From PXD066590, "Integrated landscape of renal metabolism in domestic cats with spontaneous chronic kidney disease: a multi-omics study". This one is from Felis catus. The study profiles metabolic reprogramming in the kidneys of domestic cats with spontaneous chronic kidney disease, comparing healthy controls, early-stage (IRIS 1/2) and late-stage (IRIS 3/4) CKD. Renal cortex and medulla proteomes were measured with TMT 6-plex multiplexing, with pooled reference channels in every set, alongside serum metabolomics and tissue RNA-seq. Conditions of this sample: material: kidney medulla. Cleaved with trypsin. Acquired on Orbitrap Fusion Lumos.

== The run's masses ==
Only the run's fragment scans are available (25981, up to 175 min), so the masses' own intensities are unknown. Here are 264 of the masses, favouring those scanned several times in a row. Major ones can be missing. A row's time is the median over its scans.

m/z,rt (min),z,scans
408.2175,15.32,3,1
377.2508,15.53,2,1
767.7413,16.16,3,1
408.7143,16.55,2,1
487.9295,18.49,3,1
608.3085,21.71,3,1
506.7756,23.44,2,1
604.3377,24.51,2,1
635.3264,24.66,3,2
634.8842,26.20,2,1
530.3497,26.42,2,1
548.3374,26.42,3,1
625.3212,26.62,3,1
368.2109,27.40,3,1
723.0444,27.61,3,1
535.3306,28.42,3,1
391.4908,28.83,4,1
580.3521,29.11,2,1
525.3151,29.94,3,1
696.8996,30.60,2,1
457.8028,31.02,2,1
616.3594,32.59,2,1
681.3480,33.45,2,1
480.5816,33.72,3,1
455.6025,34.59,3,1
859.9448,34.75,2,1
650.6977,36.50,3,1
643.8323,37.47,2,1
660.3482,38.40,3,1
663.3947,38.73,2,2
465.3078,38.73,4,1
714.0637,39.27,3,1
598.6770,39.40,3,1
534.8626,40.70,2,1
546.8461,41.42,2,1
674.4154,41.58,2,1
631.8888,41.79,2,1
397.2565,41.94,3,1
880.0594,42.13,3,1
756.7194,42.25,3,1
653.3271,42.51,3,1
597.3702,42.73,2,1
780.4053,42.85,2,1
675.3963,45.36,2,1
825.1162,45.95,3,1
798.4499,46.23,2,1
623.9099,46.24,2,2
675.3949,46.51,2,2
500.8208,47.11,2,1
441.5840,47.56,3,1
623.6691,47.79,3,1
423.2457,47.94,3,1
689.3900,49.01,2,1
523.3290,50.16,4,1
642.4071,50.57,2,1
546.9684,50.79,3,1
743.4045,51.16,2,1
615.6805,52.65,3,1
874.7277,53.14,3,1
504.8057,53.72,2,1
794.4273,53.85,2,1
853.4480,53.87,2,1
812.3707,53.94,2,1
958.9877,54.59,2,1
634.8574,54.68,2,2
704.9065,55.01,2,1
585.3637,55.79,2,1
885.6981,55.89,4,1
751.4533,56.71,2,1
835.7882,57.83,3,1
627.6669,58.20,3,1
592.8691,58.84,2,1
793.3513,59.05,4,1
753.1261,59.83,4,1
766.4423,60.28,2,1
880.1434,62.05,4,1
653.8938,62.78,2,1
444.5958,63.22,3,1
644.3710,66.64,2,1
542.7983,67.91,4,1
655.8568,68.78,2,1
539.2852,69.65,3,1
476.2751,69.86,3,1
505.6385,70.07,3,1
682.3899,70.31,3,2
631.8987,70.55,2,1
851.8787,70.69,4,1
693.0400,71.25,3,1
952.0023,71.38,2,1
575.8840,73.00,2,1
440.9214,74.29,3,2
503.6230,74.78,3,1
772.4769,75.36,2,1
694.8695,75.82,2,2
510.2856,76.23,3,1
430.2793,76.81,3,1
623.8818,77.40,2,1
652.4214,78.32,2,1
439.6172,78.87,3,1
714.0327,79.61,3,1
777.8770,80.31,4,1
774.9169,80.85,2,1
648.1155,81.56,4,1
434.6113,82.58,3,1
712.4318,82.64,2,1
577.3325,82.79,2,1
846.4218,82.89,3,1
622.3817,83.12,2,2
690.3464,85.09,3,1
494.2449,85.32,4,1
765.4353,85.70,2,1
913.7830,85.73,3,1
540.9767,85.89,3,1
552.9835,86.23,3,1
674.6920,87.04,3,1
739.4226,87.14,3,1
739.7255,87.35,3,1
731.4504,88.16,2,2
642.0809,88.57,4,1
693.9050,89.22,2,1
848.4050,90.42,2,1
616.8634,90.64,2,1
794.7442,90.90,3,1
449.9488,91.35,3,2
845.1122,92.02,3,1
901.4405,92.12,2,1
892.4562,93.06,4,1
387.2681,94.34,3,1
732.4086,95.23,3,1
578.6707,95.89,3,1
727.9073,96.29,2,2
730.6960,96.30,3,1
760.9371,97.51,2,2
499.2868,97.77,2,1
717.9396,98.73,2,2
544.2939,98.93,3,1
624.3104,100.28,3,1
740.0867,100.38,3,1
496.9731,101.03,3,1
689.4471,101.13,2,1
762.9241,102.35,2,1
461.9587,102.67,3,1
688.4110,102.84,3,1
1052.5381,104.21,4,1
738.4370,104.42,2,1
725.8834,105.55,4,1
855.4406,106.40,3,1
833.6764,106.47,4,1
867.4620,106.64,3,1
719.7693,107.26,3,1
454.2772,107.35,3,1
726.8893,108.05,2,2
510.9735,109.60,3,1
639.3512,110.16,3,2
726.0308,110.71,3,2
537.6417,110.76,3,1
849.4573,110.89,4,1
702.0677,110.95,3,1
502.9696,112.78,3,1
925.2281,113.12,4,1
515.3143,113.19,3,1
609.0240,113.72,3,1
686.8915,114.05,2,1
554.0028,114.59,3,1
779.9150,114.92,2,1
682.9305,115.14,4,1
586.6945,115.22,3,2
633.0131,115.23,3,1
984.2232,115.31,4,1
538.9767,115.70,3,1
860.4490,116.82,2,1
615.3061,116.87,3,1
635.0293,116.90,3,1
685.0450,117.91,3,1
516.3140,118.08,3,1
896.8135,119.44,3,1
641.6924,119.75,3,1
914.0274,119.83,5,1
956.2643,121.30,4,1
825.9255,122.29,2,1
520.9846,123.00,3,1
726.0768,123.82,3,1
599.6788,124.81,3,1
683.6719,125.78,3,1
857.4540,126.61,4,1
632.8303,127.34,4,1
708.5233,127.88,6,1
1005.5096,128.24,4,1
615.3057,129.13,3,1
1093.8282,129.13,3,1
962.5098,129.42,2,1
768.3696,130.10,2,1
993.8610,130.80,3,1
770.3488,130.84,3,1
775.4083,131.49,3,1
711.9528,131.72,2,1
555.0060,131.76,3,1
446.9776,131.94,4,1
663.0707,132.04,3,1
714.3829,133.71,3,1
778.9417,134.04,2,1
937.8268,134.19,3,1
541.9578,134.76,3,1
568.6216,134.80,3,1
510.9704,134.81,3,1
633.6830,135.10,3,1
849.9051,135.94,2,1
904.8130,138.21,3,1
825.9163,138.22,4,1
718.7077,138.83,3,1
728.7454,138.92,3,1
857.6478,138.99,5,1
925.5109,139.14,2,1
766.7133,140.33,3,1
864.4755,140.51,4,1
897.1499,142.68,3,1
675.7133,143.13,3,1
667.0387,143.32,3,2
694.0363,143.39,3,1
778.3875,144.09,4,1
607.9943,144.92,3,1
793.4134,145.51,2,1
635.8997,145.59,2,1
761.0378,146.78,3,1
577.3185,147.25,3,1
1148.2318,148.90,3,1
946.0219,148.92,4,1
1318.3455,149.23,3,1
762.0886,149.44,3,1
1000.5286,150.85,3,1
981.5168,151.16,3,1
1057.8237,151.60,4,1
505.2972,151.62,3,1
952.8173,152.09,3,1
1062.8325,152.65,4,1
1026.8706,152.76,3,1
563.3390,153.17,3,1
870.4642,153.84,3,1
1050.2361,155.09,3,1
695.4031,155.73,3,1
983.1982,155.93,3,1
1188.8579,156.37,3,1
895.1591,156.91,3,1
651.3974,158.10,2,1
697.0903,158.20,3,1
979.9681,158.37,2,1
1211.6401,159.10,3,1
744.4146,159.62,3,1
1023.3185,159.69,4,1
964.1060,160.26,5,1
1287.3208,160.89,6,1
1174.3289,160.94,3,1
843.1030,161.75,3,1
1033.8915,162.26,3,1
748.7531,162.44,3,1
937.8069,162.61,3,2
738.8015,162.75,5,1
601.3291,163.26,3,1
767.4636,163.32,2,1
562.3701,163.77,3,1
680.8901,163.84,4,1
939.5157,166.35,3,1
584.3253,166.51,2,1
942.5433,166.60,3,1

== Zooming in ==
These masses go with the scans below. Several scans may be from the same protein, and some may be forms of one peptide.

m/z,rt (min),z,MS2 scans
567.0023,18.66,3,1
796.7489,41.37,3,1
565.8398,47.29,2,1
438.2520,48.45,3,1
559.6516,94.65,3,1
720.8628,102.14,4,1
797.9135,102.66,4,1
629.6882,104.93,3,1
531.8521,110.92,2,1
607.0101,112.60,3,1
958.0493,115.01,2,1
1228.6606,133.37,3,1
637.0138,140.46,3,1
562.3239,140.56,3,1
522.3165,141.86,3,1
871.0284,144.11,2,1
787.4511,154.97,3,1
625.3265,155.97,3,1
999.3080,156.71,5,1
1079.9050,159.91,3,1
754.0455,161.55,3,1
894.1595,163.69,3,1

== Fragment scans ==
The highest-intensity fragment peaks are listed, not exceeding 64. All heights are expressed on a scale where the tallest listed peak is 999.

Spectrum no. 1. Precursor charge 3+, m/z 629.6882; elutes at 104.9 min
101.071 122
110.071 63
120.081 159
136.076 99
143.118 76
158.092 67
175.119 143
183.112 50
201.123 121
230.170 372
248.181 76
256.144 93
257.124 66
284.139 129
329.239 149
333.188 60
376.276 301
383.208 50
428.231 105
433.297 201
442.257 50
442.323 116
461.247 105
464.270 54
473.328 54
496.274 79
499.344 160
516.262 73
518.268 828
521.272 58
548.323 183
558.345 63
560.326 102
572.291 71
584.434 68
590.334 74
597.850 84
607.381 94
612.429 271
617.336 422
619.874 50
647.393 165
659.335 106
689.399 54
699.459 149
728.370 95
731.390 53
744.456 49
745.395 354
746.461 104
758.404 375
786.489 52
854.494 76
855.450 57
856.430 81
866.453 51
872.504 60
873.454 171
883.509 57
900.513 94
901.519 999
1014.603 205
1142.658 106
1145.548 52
What each peak is: 175.119 [y1 +R] | 333.188 [y3 +SA] | 461.247 [y5 +GA] | 518.268 [y6 +G] | 617.336 [y7 +V] | 745.395 [y8 +Q] | 873.454 [y9 +Q] | 329.239 [b1 +(tmt)-V] | 442.323 [b2 +I] | 499.344 [b3 +G] | 612.429 [b4 +L] | 699.459 [b5 +S] | 786.489 [b6 +S] | 901.519 [b7 +D] | 1014.603 [b8 +L] | 1142.658 [b9 +Q] | 158.092 [y1-NH3] | 728.370 [y8-NH3] | 855.450 [y9-H2O] | 856.430 [y9-NH3] | 883.509 [b7-H2O] | 584.434 [a4] | 183.112 [LS-H2O internal] | 201.123 [LS internal] | 257.124 [QQ internal] | 101.071 [Imm-Q] | 230.170 [intact tag]
Candidate peptides: {"(tmt)-VIGLSSDLQQVGGASAR": 0.99}

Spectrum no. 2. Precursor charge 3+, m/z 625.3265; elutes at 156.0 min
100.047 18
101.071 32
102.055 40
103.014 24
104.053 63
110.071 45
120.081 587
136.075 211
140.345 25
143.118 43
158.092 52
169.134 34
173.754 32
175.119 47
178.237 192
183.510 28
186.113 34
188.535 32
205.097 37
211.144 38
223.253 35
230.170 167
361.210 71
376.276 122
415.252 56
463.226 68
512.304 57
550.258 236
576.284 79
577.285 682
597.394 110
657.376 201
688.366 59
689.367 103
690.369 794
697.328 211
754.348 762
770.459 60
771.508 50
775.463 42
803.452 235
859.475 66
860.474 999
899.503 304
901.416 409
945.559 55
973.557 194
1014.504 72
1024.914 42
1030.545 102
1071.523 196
What each peak is: 175.119 [y1 +R] | 463.226 [y4 +SNS] | 550.258 [y5 +S] | 697.328 [y6 +F] | 754.348 [y7 +G] | 901.416 [y8 +F] | 1014.504 [y9 +L] | 1071.523 [y10 +G] | 361.210 [b1 +(tmt)-M] | 577.285 [b3 +TD] | 690.369 [b4 +I] | 803.452 [b5 +I] | 860.474 [b6 +G] | 973.557 [b7 +L] | 158.092 [y1-NH3] | 775.463 [a5] | 945.559 [a7] | 205.097 [FG internal] | 104.053 [Imm-M] | 120.081 [Imm-F] | 230.170 [intact tag]
Candidate peptides: {"(tmt)-MTDIIGLFGFSSNSR": 0.99}

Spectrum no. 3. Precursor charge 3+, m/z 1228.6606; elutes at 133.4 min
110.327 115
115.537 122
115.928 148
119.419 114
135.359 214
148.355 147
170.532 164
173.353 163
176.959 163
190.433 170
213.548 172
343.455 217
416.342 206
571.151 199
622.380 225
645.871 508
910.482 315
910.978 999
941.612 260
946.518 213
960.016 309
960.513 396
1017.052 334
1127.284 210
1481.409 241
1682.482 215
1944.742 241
What each peak is: 645.871 [b9^2] | 910.482 [b14^2] | 960.016 [b15^2 +V] | 910.978 [b14^2 M+1] | 960.513 [b15^2 M+1]
Candidate peptides: {"(tmt)-LERPVTHIDQTGENVLVETLNQEVYEAK(tmt) selected as M+1": 0.35, "(tmt)-LERPVTHIDQTGEN(deam)VLVETLNQEVYEAK(tmt)": 0.20}

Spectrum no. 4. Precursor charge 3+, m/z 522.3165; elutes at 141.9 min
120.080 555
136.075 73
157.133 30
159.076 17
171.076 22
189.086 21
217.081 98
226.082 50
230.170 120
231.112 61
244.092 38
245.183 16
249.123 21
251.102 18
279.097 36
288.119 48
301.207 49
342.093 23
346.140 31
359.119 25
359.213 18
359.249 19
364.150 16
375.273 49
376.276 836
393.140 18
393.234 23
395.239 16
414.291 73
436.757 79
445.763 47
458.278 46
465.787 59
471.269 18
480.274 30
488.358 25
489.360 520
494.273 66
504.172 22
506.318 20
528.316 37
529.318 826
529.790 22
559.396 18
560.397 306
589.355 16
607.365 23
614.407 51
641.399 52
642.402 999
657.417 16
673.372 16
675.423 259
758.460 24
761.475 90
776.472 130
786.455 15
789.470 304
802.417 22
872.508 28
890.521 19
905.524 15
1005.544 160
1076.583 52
What each peak is: 376.276 [y1 +K(tmt)] | 489.360 [y2 +I] | 245.183 [y2^2] | 560.397 [y3 +A] | 675.423 [y4 +D] | 776.472 [y5 +T] | 301.207 [b1 +(tmt)-A] | 414.291 [b2 +I] | 529.318 [b3 +D] | 642.402 [b4 +L] | 789.470 [b5 +F] | 890.521 [b6 +T] | 1005.544 [b7 +D] | 1076.583 [b8 +A] | 359.249 [y1-NH3] | 657.417 [y4-H2O] | 758.460 [y5-H2O] | 905.524 [y6-H2O] | 872.508 [b6-H2O] | 614.407 [a4] | 761.475 [a5] | 189.086 [TD-CO internal] | 217.081 [TD internal] | 231.112 [FT-H2O internal] | 249.123 [FT internal] | 288.119 [TDA internal] | 346.140 [FTD-H2O internal] | 364.150 [FTD internal] | 120.080 [Imm-F] | 230.170 [intact tag]
Candidate peptides: {"(tmt)-AIDLFTDAIK(tmt)": 0.99}

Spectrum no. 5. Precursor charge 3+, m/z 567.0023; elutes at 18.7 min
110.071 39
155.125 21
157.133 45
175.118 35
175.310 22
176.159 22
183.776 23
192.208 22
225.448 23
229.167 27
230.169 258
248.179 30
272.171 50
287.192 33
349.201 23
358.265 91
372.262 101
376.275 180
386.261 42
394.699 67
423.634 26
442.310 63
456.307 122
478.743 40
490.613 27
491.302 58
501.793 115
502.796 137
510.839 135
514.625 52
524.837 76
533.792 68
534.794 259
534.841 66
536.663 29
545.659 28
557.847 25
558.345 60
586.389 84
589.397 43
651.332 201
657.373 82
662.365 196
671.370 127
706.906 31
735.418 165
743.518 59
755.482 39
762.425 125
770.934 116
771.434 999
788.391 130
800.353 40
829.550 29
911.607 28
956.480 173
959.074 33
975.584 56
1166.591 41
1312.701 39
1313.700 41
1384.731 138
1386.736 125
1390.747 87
What each peak is: 376.275 [y1 +K(tmt)] | 491.302 [y2 +D] | 651.332 [y3 +C(cam)] | 788.391 [y4 +H] | 394.699 [y4^2] | 956.480 [y6 +PA] | 478.743 [y6^2] | 657.373 [y7^2 +K(tmt)] | 706.906 [y8^2 +V] | 287.192 [b1 +(tmt)-G] | 386.261 [b2 +V] | 743.518 [b3 +K(tmt)] | 372.262 [b3^2] | 911.607 [b5 +PA] | 456.307 [b5^2] | 524.837 [b6^2 +H] | 662.365 [b8^2 +C(cam)D] | 358.265 [a2] | 110.071 [Imm-H] | 230.169 [intact tag]
Candidate peptides: {"(tmt)-GVK(tmt)PAHC(cam)DK(tmt)": 0.99}

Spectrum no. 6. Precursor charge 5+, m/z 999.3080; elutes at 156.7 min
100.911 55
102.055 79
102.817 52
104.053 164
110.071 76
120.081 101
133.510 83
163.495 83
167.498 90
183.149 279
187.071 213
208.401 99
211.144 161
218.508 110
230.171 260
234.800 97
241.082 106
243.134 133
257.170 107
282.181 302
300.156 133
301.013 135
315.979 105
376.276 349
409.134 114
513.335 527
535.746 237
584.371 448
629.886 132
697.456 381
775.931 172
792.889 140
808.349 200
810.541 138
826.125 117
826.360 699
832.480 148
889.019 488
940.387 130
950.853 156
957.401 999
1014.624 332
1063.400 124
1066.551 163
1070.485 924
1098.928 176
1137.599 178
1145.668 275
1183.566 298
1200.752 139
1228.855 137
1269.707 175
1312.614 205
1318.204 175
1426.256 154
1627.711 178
What each peak is: 376.276 [y1 +K(tmt)] | 513.335 [y2 +H] | 257.170 [y2^2] | 584.371 [y3 +A] | 697.456 [y4 +L] | 810.541 [y5 +I] | 1014.624 [y7 +GF] | 1145.668 [y8 +M] | 629.886 [y9^2 +I] | 1318.204 [y20^2] | 826.360 [b5] | 957.401 [b6 +M] | 1070.485 [b7 +I] | 1183.566 [b8 +I] | 1312.614 [b9 +E] | 1627.711 [b12 +GEE] | 808.349 [b5-H2O] | 183.149 [PI-CO internal] | 187.071 [EG internal] | 211.144 [PI internal] | 243.134 [IE internal] | 282.181 [API internal] | 300.156 [IEG internal] | 102.055 [Imm-E] | 104.053 [Imm-M] | 110.071 [Imm-H] | 120.081 [Imm-F] | 230.171 [intact tag]
Candidate peptides: {"(tmt)-DYC(cam)GTMIIEGEEAPIAYTLDDTK(tmt)PDGNYAAIMGFILAHK(tmt) selected as M+1": 0.90}

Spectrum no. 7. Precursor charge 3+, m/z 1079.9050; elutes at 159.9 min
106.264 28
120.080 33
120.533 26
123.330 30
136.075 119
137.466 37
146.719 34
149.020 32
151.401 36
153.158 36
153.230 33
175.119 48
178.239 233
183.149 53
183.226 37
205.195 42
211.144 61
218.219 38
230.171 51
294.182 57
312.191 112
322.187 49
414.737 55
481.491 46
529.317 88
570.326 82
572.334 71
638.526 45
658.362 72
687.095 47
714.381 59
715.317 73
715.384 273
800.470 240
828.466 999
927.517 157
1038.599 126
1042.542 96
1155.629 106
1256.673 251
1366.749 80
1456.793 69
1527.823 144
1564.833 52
What each peak is: 175.119 [y1 +R] | 322.187 [y2 +F] | 572.334 [y4 +HI] | 927.517 [y7 +QVQ] | 1042.542 [y8 +D] | 1155.629 [y9 +L] | 1256.673 [y10 +T] | 1456.793 [y12 +TV] | 1527.823 [y13 +A] | 529.317 [b3 +(tmt)-ALD] | 658.362 [b4 +E] | 715.384 [b5 +G] | 828.466 [b6 +I] | 1038.599 [b8 +PI] | 1366.749 [b12-H2O] | 800.470 [a6] | 183.149 [IP-CO internal] | 211.144 [IP internal] | 294.182 [PIT-H2O internal] | 312.191 [PIT internal] | 120.080 [Imm-F] | 136.075 [Imm-Y] | 230.171 [intact tag]
Candidate peptides: {"(tmt)-ALDEGIPITSASYYATVTLDQVQHIFR": 0.99}

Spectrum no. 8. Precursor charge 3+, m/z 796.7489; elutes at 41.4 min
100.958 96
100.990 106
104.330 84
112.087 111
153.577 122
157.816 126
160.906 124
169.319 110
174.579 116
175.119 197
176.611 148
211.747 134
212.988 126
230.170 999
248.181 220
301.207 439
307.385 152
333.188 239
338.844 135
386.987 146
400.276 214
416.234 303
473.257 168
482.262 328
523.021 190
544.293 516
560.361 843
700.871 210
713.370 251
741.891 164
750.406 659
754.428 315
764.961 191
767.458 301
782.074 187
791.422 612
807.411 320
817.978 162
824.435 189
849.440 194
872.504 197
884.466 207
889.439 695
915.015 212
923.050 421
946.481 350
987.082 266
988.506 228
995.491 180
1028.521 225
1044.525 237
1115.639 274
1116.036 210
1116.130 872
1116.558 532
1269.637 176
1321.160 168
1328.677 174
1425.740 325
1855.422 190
What each peak is: 175.119 [y1 +R] | 333.188 [y3 +AS] | 889.439 [y9] | 988.506 [y10 +V] | 544.293 [y11^2 +V] | 1328.677 [y14 +PGS] | 1425.740 [y15 +P] | 713.370 [y15^2] | 791.422 [y16^2 +R] | 1044.525 [y20^2] | 301.207 [b1 +(tmt)-A] | 400.276 [b2 +V] | 807.411 [b5 +YED] | 482.262 [b6^2 +R] | 700.871 [b11^2] | 750.406 [b12^2 +V] | 1028.521 [b18^2] | 946.481 [b6-NH3] | 473.257 [b6-H2O^2] | 741.891 [b12-NH3^2] | 884.466 [b15-NH3^2] | 112.087 [Imm-R-NH3] | 230.170 [intact tag]
Candidate peptides: {"(tmt)-AVYEDRPPGSVVPTSAAEASR": 0.99}

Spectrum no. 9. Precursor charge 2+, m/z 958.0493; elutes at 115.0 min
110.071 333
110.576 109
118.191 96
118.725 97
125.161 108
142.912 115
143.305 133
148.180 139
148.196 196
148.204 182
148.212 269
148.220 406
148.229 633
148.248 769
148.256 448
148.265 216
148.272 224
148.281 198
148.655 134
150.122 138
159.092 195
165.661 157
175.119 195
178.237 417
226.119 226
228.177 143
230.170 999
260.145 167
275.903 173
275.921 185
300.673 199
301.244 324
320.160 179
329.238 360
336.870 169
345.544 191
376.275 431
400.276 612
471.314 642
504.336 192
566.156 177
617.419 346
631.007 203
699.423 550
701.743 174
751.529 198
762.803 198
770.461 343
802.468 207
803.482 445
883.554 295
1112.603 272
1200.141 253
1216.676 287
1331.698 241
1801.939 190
What each peak is: 376.275 [y1 +K(tmt)] | 504.336 [y2 +Q] | 617.419 [y3 +L] | 803.482 [y5 +GE] | 1216.676 [y9] | 1331.698 [y10 +D] | 329.238 [b1 +(tmt)-V] | 400.276 [b2 +A] | 471.314 [b3 +A] | 699.423 [b5 +ID] | 770.461 [b6 +A] | 301.244 [a1] | 230.170 [intact tag]
Candidate peptides: {"(tmt)-VAAIDALNDGELQK(tmt)": 0.99}

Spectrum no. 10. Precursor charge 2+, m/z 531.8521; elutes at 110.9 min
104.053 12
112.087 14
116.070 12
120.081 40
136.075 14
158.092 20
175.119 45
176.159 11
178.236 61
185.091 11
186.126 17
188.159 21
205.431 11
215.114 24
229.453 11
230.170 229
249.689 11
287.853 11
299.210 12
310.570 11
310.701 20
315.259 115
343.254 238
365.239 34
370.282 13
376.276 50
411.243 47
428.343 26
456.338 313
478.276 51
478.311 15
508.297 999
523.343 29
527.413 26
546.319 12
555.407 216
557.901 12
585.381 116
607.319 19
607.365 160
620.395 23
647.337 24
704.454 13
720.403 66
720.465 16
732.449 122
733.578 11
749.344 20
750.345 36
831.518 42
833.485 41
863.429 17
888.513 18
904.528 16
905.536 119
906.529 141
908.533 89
What each peak is: no assignments
Candidate peptides: no confident match
Part of the spectrum fits: (tmt)-ILEFVGR (2+, m/z 531.83): 175.119 [y1] | 456.338 [b2] | 478.276 [y4] | 585.381 [b3] | 607.319 [y5] | 720.403 [y6] | 732.449 [b4] | 831.518 [b5]

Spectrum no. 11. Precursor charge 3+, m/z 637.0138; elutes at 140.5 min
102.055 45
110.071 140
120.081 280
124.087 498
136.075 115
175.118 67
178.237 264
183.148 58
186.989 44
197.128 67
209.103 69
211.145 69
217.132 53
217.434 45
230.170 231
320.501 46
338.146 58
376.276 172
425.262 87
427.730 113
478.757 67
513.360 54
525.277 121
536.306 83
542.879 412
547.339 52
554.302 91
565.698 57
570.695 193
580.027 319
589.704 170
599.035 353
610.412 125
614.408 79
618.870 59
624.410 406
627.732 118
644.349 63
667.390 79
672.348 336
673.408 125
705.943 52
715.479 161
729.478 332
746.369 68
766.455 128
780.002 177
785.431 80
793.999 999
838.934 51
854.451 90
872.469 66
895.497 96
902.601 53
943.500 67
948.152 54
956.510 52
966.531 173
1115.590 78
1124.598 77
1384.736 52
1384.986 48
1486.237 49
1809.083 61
What each peak is: 175.118 [y1 +R] | 425.262 [y3 +HL] | 554.302 [y4 +E] | 667.390 [y5 +L] | 766.455 [y6 +V] | 895.497 [y7 +E] | 966.531 [y8 +A] | 1124.598 [y10 +SA] | 1384.736 [y12 +FL] | 525.277 [b5] | 672.348 [b6 +F] | 785.431 [b7 +L] | 872.469 [b8 +S] | 943.500 [b9 +A] | 854.451 [b8-H2O] | 427.730 [b8-H2O^2] | 102.055 [a1] | 644.349 [a6] | 110.071 [Imm-H] | 120.081 [Imm-F]
Candidate peptides: {"(ac)-SRAPAFLSAAEVLEHLR": 0.99}

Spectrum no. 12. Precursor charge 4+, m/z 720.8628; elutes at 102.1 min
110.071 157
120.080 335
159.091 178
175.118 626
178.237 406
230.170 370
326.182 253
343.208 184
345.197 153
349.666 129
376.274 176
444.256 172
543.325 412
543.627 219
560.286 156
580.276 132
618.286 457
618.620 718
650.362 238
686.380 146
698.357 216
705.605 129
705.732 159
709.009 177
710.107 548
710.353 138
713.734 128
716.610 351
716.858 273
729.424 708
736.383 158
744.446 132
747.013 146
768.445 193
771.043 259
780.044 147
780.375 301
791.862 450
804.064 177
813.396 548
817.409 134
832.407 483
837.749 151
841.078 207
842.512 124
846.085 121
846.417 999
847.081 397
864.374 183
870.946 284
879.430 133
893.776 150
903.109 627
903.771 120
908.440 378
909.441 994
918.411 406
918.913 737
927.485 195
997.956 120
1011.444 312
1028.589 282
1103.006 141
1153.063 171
What each peak is: 175.118 [y1 +R] | 343.208 [y3 +PA] | 444.256 [y4 +T] | 543.325 [y5 +V] | 729.424 [y7 +SV] | 842.512 [y8 +I] | 1028.589 [y9 +W] | 650.362 [y11^2 +RD] | 736.383 [y13^2 +GD] | 846.085 [y22^3] | 345.197 [b1 +(tmt)-D] | 560.286 [b3 +SQ] | 864.374 [b6 +C(cam)SG] | 1011.444 [b7 +F] | 618.286 [b14^3] | 747.013 [b17^3 +WIS] | 780.044 [b18^3 +V] | 326.182 [y3-NH3] | 918.411 [b14-NH3^2] | 716.610 [parent-NH3^4] | 120.080 [Imm-F] | 159.091 [Imm-W] | 230.170 [intact tag] | 618.620 [b14^3 M+1] | 716.858 [parent-NH3^4 M+1] | 780.375 [b18^3 M+1] | 918.913 [b14-NH3^2 M+1]
Candidate peptides: {"(tmt)-DSQC(cam)SGFIERGDRDWISVVTPAR": 0.99}

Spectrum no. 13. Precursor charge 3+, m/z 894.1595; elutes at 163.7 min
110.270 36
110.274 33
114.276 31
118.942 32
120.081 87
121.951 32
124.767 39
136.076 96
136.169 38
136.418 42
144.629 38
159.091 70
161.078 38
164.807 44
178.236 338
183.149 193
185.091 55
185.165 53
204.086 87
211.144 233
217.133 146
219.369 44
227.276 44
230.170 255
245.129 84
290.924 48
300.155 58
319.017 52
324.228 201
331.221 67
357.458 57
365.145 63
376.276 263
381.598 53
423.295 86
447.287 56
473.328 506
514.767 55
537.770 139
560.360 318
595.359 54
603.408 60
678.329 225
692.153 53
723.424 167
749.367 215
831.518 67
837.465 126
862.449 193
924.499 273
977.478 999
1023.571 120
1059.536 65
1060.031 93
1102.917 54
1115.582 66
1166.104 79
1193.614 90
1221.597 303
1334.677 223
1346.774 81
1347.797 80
What each peak is: 376.276 [y1 +K(tmt)] | 473.328 [y2 +P] | 560.360 [y3 +S] | 723.424 [y4 +Y] | 837.465 [y5 +N] | 924.499 [y6 +S] | 1023.571 [y7 +V] | 678.329 [b4] | 749.367 [b5 +A] | 862.449 [b6 +L] | 977.478 [b7 +D] | 1221.597 [b9 +PF] | 1334.677 [b10 +I] | 331.221 [a1] | 183.149 [IP-CO internal] | 185.091 [SP internal] | 211.144 [IP internal] | 217.133 [PF-CO internal] | 245.129 [PF internal] | 300.155 [DAL internal] | 324.228 [IPI internal] | 365.145 [SNY internal] | 423.295 [PILV internal] | 120.081 [Imm-F] | 136.076 [Imm-Y] | 230.170 [intact tag]
Candidate peptides: {"(tmt)-EGFDALDPFIPILVSNYSPK(tmt)": 0.99}

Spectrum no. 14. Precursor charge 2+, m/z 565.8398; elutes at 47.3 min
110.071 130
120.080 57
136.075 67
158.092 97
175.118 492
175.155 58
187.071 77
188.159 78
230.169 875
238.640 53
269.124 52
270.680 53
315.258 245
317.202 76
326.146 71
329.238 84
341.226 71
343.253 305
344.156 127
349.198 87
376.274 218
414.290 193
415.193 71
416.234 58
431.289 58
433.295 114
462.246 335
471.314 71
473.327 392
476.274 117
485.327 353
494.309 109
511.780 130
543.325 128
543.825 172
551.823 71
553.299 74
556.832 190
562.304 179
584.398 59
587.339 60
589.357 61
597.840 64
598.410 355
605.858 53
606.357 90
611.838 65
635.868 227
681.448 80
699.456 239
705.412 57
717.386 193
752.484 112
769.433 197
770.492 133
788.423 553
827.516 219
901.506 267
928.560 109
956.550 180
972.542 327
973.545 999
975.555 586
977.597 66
What each peak is: 175.118 [y1 +R] | 717.386 [y7] | 788.423 [y8 +A] | 343.253 [b1 +(tmt)-L] | 414.290 [b2 +A] | 485.327 [b3 +A] | 598.410 [b4 +L] | 699.456 [b5 +T] | 770.492 [b6 +A] | 827.516 [b7 +G] | 956.550 [b8 +E] | 158.092 [y1-NH3] | 344.156 [y3-NH3] | 415.193 [y4-NH3] | 681.448 [b5-H2O] | 752.484 [b6-H2O] | 315.258 [a1] | 928.560 [a8] | 556.832 [parent-H2O^2] | 230.169 [intact tag]
Candidate peptides: {"(tmt)-LAALTAGER": 0.99}

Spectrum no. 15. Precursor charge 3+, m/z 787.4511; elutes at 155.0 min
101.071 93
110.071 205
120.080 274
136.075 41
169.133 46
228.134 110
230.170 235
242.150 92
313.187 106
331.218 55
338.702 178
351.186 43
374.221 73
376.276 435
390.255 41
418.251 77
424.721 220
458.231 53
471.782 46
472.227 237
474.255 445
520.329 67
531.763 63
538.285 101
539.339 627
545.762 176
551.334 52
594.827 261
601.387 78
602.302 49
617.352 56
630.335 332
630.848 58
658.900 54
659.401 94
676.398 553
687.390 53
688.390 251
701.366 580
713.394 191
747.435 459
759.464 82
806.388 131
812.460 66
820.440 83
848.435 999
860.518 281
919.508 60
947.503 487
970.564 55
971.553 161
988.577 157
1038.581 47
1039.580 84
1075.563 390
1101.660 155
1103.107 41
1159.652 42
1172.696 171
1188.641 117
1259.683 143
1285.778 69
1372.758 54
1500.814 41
What each peak is: 376.276 [y1 +K(tmt)] | 539.339 [y2 +Y] | 676.398 [y3 +H] | 338.702 [y3^2] | 747.435 [y4 +A] | 374.221 [y4^2] | 860.518 [y5 +L] | 988.577 [y6 +Q] | 1101.660 [y7 +L] | 551.334 [y7^2] | 1172.696 [y8 +A] | 1285.778 [y9 +L] | 331.218 [b1 +(tmt)-T] | 418.251 [b2 +S] | 630.335 [b4 +PD] | 701.366 [b5 +A] | 848.435 [b6 +F] | 947.503 [b7 +V] | 1075.563 [b8 +Q] | 1188.641 [b9 +L] | 1259.683 [b10 +A] | 1372.758 [b11 +L] | 1500.814 [b12 +Q] | 971.553 [y6-NH3] | 390.255 [a2] | 820.440 [a6] | 919.508 [a7] | 228.134 [VQ internal] | 242.150 [QL internal] | 313.187 [QLA internal] | 101.071 [Imm-Q] | 110.071 [Imm-H] | 120.080 [Imm-F] | 136.075 [Imm-Y] | 230.170 [intact tag]
Candidate peptides: {"(tmt)-TSPDAFVQLALQLAHYK(tmt)": 0.99}

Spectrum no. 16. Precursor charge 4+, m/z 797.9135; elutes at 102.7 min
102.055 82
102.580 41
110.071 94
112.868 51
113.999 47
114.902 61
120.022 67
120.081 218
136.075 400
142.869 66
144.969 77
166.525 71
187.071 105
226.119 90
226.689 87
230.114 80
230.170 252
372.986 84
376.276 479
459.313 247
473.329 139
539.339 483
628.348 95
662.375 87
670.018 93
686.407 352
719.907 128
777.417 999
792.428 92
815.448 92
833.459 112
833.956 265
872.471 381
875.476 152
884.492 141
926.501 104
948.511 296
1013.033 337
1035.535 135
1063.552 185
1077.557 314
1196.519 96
What each peak is: 376.276 [y1 +K(tmt)] | 539.339 [y2 +Y] | 686.407 [y3 +F] | 815.448 [y4 +E] | 872.471 [y5 +G] | 1035.535 [y6 +Y] | 459.313 [b2 +TK(tmt)] | 719.907 [b10^2] | 777.417 [b11^2 +D] | 833.956 [b12^2 +I] | 948.511 [b14^2 +TQ] | 1013.033 [b15^2 +E] | 1077.557 [b16^2 +E] | 875.476 [b13-H2O^2] | 1063.552 [parent^3] | 187.071 [GE internal] | 230.114 [TQ internal] | 102.055 [Imm-E] | 120.081 [Imm-F] | 136.075 [Imm-Y] | 230.170 [intact tag]
Candidate peptides: {"TK(tmt)PIWTRNPDDITQEEYGEFYK(tmt)": 0.99}

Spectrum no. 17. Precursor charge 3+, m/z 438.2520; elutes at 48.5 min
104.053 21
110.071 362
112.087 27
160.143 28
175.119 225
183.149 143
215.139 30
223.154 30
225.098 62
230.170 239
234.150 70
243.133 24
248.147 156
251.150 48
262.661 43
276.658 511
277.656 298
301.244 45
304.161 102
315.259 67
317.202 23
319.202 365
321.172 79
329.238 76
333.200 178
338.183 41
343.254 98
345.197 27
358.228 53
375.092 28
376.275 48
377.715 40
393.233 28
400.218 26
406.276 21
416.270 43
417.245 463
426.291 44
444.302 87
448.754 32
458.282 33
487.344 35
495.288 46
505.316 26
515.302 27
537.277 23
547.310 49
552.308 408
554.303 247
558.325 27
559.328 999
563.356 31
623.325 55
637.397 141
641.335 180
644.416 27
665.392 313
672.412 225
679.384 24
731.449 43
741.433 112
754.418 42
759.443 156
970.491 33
What each peak is: 175.119 [y1 +R] | 304.161 [y2 +E] | 417.245 [y3 +L] | 554.303 [y4 +H] | 277.656 [y4^2] | 641.335 [y5 +S] | 321.172 [y5^2] | 754.418 [y6 +L] | 377.715 [y6^2] | 970.491 [y8 +TD] | 343.254 [b1 +(tmt)-I] | 444.302 [b2 +T] | 559.328 [b3 +D] | 672.412 [b4 +L] | 759.443 [b5 +S] | 448.754 [b6^2 +H] | 400.218 [y3-NH3] | 537.277 [y4-NH3] | 623.325 [y5-H2O] | 426.291 [b2-H2O] | 741.433 [b5-H2O] | 315.259 [a1] | 644.416 [a4] | 731.449 [a5] | 215.139 [LE-CO internal] | 223.154 [HL-CO internal] | 225.098 [SH internal] | 243.133 [LE internal] | 251.150 [HL internal] | 338.183 [LSH internal] | 110.071 [Imm-H] | 112.087 [Imm-R-NH3] | 230.170 [intact tag]
Candidate peptides: {"(tmt)-ITDLSHLER": 0.99}

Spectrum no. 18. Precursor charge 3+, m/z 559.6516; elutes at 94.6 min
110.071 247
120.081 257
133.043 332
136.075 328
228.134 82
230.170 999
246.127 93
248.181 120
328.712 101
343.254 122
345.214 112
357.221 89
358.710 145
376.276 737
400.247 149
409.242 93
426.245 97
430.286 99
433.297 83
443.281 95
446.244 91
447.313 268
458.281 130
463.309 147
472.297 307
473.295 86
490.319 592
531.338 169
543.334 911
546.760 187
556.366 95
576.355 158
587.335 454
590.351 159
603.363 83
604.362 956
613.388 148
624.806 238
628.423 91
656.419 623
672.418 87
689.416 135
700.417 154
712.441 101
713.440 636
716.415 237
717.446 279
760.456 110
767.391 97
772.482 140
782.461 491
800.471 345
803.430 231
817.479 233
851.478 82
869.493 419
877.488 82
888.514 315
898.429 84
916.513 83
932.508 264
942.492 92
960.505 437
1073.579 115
What each peak is: 376.276 [y1 +K(tmt)] | 490.319 [y2 +N] | 604.362 [y3 +N] | 717.446 [y4 +L] | 343.254 [b1 +(tmt)-L] | 472.297 [b2 +E] | 543.334 [b3 +A] | 656.419 [b4 +L] | 713.440 [b5 +G] | 800.471 [b6 +S] | 960.505 [b7 +C(cam)] | 1073.579 [b8 +L] | 473.295 [y2-NH3] | 587.335 [y3-NH3] | 700.417 [y4-NH3] | 782.461 [b6-H2O] | 942.492 [b7-H2O] | 628.423 [a4] | 772.482 [a6] | 932.508 [a7] | 228.134 [LN internal] | 133.043 [Imm-C(cam)] | 230.170 [intact tag]
Candidate peptides: {"(tmt)-LEALGSC(cam)LNNK(tmt)": 0.99}

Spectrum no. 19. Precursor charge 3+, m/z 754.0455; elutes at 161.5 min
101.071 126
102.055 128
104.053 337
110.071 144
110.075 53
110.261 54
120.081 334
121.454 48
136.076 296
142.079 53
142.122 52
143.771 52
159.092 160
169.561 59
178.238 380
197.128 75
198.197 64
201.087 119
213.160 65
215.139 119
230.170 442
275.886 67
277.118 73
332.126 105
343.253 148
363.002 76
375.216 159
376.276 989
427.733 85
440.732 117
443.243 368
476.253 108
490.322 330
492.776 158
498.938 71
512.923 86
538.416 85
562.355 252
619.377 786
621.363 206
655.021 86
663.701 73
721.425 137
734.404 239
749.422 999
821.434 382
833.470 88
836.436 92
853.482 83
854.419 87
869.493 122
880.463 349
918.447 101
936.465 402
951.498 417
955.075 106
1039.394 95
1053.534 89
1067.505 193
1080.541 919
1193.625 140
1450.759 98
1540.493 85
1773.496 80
What each peak is: 376.276 [y1 +K(tmt)] | 562.355 [y2 +W] | 619.377 [y3 +G] | 734.404 [y4 +D] | 821.434 [y5 +S] | 936.465 [y6 +D] | 1067.505 [y7 +M] | 343.253 [b1 +(tmt)-L] | 490.322 [b2 +F] | 621.363 [b3 +M] | 749.422 [b4 +Q] | 880.463 [b5 +M] | 951.498 [b6 +A] | 1080.541 [b7 +E] | 1193.625 [b8 +L] | 918.447 [y6-H2O] | 721.425 [a4] | 201.087 [AE internal] | 332.126 [MAE internal] | 101.071 [Imm-Q] | 102.055 [Imm-E] | 104.053 [Imm-M] | 120.081 [Imm-F] | 159.092 [Imm-W] | 230.170 [intact tag]
Candidate peptides: {"(tmt)-LFMQMAELMDSDGWK(tmt)": 0.99}

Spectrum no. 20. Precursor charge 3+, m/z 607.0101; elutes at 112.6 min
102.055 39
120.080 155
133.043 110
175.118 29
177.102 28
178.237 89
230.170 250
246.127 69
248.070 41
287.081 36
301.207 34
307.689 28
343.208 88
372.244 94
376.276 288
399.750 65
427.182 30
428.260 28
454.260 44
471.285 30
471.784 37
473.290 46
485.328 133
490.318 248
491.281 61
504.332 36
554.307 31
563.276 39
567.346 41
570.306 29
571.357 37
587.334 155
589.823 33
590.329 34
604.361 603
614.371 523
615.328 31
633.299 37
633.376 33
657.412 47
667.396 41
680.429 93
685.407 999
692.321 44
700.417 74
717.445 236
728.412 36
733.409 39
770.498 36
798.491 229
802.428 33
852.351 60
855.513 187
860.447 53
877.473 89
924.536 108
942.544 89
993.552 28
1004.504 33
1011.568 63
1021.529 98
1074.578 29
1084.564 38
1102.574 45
Relative to scan 18, this peptide measures about 142.08 Da heavier. The peaks in common include that scan's y1, y2, y3 and y4. Shifted by that mass: that scan's b1 to 485.328 (b3 here), b2 to 614.371 (b4 here), b3 to 685.407 (b5 here), b4 to 798.491 (b6 here), b5 to 855.513 (b7 here).
What each peak is: 376.276 [y1 +K(tmt)] | 490.318 [y2 +N] | 604.361 [y3 +N] | 717.445 [y4 +L] | 877.473 [y5 +C(cam)] | 1021.529 [y7 +GS] | 301.207 [b1 +(tmt)-A] | 372.244 [b2 +A] | 485.328 [b3 +L] | 614.371 [b4 +E] | 685.407 [b5 +A] | 798.491 [b6 +L] | 855.513 [b7 +G] | 942.544 [b8 +S] | 1102.574 [b9 +C(cam)] | 473.290 [y2-NH3] | 587.334 [y3-NH3] | 700.417 [y4-NH3] | 860.447 [y5-NH3] | 1004.504 [y7-NH3] | 667.396 [b5-H2O] | 924.536 [b8-H2O] | 1084.564 [b9-H2O] | 657.412 [a5] | 770.498 [a6] | 1074.578 [a9] | 248.070 [SC(cam) internal] | 102.055 [Imm-E] | 133.043 [Imm-C(cam)] | 230.170 [intact tag]
Candidate peptides: {"(tmt)-AALEALGSC(cam)LNNK(tmt)": 0.99}

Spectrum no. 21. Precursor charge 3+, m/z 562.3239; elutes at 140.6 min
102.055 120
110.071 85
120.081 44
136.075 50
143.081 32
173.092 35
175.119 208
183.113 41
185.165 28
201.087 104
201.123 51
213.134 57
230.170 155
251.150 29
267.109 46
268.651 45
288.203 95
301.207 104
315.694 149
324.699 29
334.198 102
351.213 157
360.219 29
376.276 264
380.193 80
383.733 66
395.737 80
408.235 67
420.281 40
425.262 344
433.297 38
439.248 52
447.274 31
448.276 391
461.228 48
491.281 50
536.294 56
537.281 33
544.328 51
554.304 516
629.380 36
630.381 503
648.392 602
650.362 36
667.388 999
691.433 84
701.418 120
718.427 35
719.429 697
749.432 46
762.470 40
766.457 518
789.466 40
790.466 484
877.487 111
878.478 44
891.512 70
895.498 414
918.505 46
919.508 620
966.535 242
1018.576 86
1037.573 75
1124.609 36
Relative to scan 11, this peptide measures about 224.07 Da lighter. The peaks in common include that scan's y1, y3, y4, y5, y6, y7, y8 and y10. Shifted by that mass: scan 11's b5 to 301.207 (b1 here), b6 to 448.276 (b2 here), b8 to 648.392 (b4 here), b9 to 719.429 (b5 here).
What each peak is: 175.119 [y1 +R] | 288.203 [y2 +L] | 425.262 [y3 +H] | 213.134 [y3^2] | 554.304 [y4 +E] | 667.388 [y5 +L] | 334.198 [y5^2] | 766.457 [y6 +V] | 383.733 [y6^2] | 895.498 [y7 +E] | 966.535 [y8 +A] | 1037.573 [y9 +A] | 1124.609 [y10 +S] | 301.207 [b1 +(tmt)-A] | 448.276 [b2 +F] | 648.392 [b4 +LS] | 719.429 [b5 +A] | 790.466 [b6 +A] | 919.508 [b7 +E] | 1018.576 [b8 +V] | 408.235 [y3-NH3] | 536.294 [y4-H2O] | 537.281 [y4-NH3] | 268.651 [y4-H2O^2] | 650.362 [y5-NH3] | 749.432 [y6-NH3] | 877.487 [y7-H2O] | 878.478 [y7-NH3] | 439.248 [y7-H2O^2] | 630.381 [b4-H2O] | 701.418 [b5-H2O] | 420.281 [a2] | 691.433 [a5] | 762.470 [a6] | 891.512 [a7] | 143.081 [AA internal] | 173.092 [AE-CO internal] | 183.113 [LS-H2O internal] | 201.087 [AE internal] | 201.123 [LS internal] | 251.150 [HL internal] | 267.109 [EH internal] | 380.193 [LEH internal] | 102.055 [Imm-E] | 110.071 [Imm-H] | 120.081 [Imm-F] | 230.170 [intact tag]
Candidate peptides: {"(tmt)-AFLSAAEVLEHLR": 0.99}

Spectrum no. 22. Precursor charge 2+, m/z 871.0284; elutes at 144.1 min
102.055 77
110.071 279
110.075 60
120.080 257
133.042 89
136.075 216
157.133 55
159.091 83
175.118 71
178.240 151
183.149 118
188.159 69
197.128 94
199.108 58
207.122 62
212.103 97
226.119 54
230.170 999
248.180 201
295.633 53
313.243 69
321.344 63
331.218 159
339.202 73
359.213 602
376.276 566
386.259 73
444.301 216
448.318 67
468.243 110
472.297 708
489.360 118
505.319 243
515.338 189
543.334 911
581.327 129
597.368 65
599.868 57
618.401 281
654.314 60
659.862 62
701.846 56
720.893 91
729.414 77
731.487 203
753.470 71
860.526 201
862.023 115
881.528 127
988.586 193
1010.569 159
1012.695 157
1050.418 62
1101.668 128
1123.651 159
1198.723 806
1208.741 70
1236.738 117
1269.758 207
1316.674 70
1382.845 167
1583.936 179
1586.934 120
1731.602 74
What each peak is: 376.276 [y1 +K(tmt)] | 505.319 [y2 +E] | 618.401 [y3 +I] | 731.487 [y4 +L] | 860.526 [y5 +E] | 988.586 [y6 +Q] | 1101.668 [y7 +L] | 1198.723 [y8 +P] | 599.868 [y8^2] | 1269.758 [y9 +A] | 1382.845 [y10 +L] | 359.213 [b1 +(tmt)-E] | 472.297 [b2 +L] | 543.334 [b3 +A] | 753.470 [b5 +PL] | 881.528 [b6 +Q] | 1010.569 [b7 +E] | 1123.651 [b8 +L] | 1236.738 [b9 +I] | 331.218 [a1] | 444.301 [a2] | 515.338 [a3] | 1208.741 [a9] | 862.023 [parent-H2O^2] | 339.202 [PLQ internal] | 468.243 [PLQE internal] | 581.327 [PLQEL internal] | 102.055 [Imm-E] | 230.170 [intact tag]
Candidate peptides: {"(tmt)-ELAPLQELIEK(tmt)": 0.99}

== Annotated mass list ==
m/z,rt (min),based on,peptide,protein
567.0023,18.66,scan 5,(tmt)-GVK(tmt)PAHC(cam)DK(tmt),CRYM
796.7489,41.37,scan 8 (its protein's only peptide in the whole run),(tmt)-AVYEDRPPGSVVPTSAAEASR,WDR13 (rests on one peptide)
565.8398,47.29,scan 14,(tmt)-LAALTAGER,Carnitine palmitoyltransferase 1A (A0ABI8ASE5)
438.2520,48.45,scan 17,(tmt)-ITDLSHLER,UMOD
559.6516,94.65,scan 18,(tmt)-LEALGSC(cam)LNNK(tmt),SHMT2
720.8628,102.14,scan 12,(tmt)-DSQC(cam)SGFIERGDRDWISVVTPAR,UMOD
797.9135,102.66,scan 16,TK(tmt)PIWTRNPDDITQEEYGEFYK(tmt),HSP90AB1
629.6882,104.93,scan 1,(tmt)-VIGLSSDLQQVGGASAR,EIF3F
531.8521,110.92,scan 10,unassigned,-
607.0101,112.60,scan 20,(tmt)-AALEALGSC(cam)LNNK(tmt),SHMT2
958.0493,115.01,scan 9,(tmt)-VAAIDALNDGELQK(tmt),ST13
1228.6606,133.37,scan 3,(tmt)-LERPVTHIDQTGENVLVETLNQEVYEAK(tmt) selected as M+1 (only a guess),"MAOB, if the peptide is right"
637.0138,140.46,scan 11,(ac)-SRAPAFLSAAEVLEHLR,CRYM
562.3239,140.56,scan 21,(tmt)-AFLSAAEVLEHLR,CRYM
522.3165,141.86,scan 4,(tmt)-AIDLFTDAIK(tmt),ST13
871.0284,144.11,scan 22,(tmt)-ELAPLQELIEK(tmt),MOB1B
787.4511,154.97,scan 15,(tmt)-TSPDAFVQLALQLAHYK(tmt),Carnitine palmitoyltransferase 1A (A0ABI8ASE5)
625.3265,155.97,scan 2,(tmt)-MTDIIGLFGFSSNSR,Carnitine palmitoyltransferase 1A (A0ABI8ASE5)
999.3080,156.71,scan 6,(tmt)-DYC(cam)GTMIIEGEEAPIAYTLDDTK(tmt)PDGNYAAIMGFILAHK(tmt) selected as M+1,MAOB
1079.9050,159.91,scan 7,(tmt)-ALDEGIPITSASYYATVTLDQVQHIFR,C9orf64
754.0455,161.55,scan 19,(tmt)-LFMQMAELMDSDGWK(tmt),GLA
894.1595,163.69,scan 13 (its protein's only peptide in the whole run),(tmt)-EGFDALDPFIPILVSNYSPK(tmt),DAP3 (rests on one peptide)

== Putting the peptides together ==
- Scans 2, 14 and 15: 3 peptides of Carnitine palmitoyltransferase 1A (A0ABI8ASE5). These scans cover residues 462-470, 646-662 and 840-854 of its 855 residues.
- Scans 4 and 9: 2 peptides of STI1 domain-containing protein (ST13, A0ABI8ABR4). These scans cover residues 119-142 of its 369 residues.
- Scans 5, 11 and 21: 3 peptides of Ketimine reductase mu-crystallin (CRYM, A0ABI7YTM2). These scans cover residues 2-18 and 278-286 of its 314 residues.
- Scans 12 and 17: 2 peptides of Uromodulin (UMOD, A0ABI7Z939). These scans cover residues 324-332 and 364-386 of its 642 residues.
- Scans 18 and 20: 2 peptides of Serine hydroxymethyltransferase (SHMT2, A0ABI7YGU1). These scans cover residues 411-423 of its 832 residues.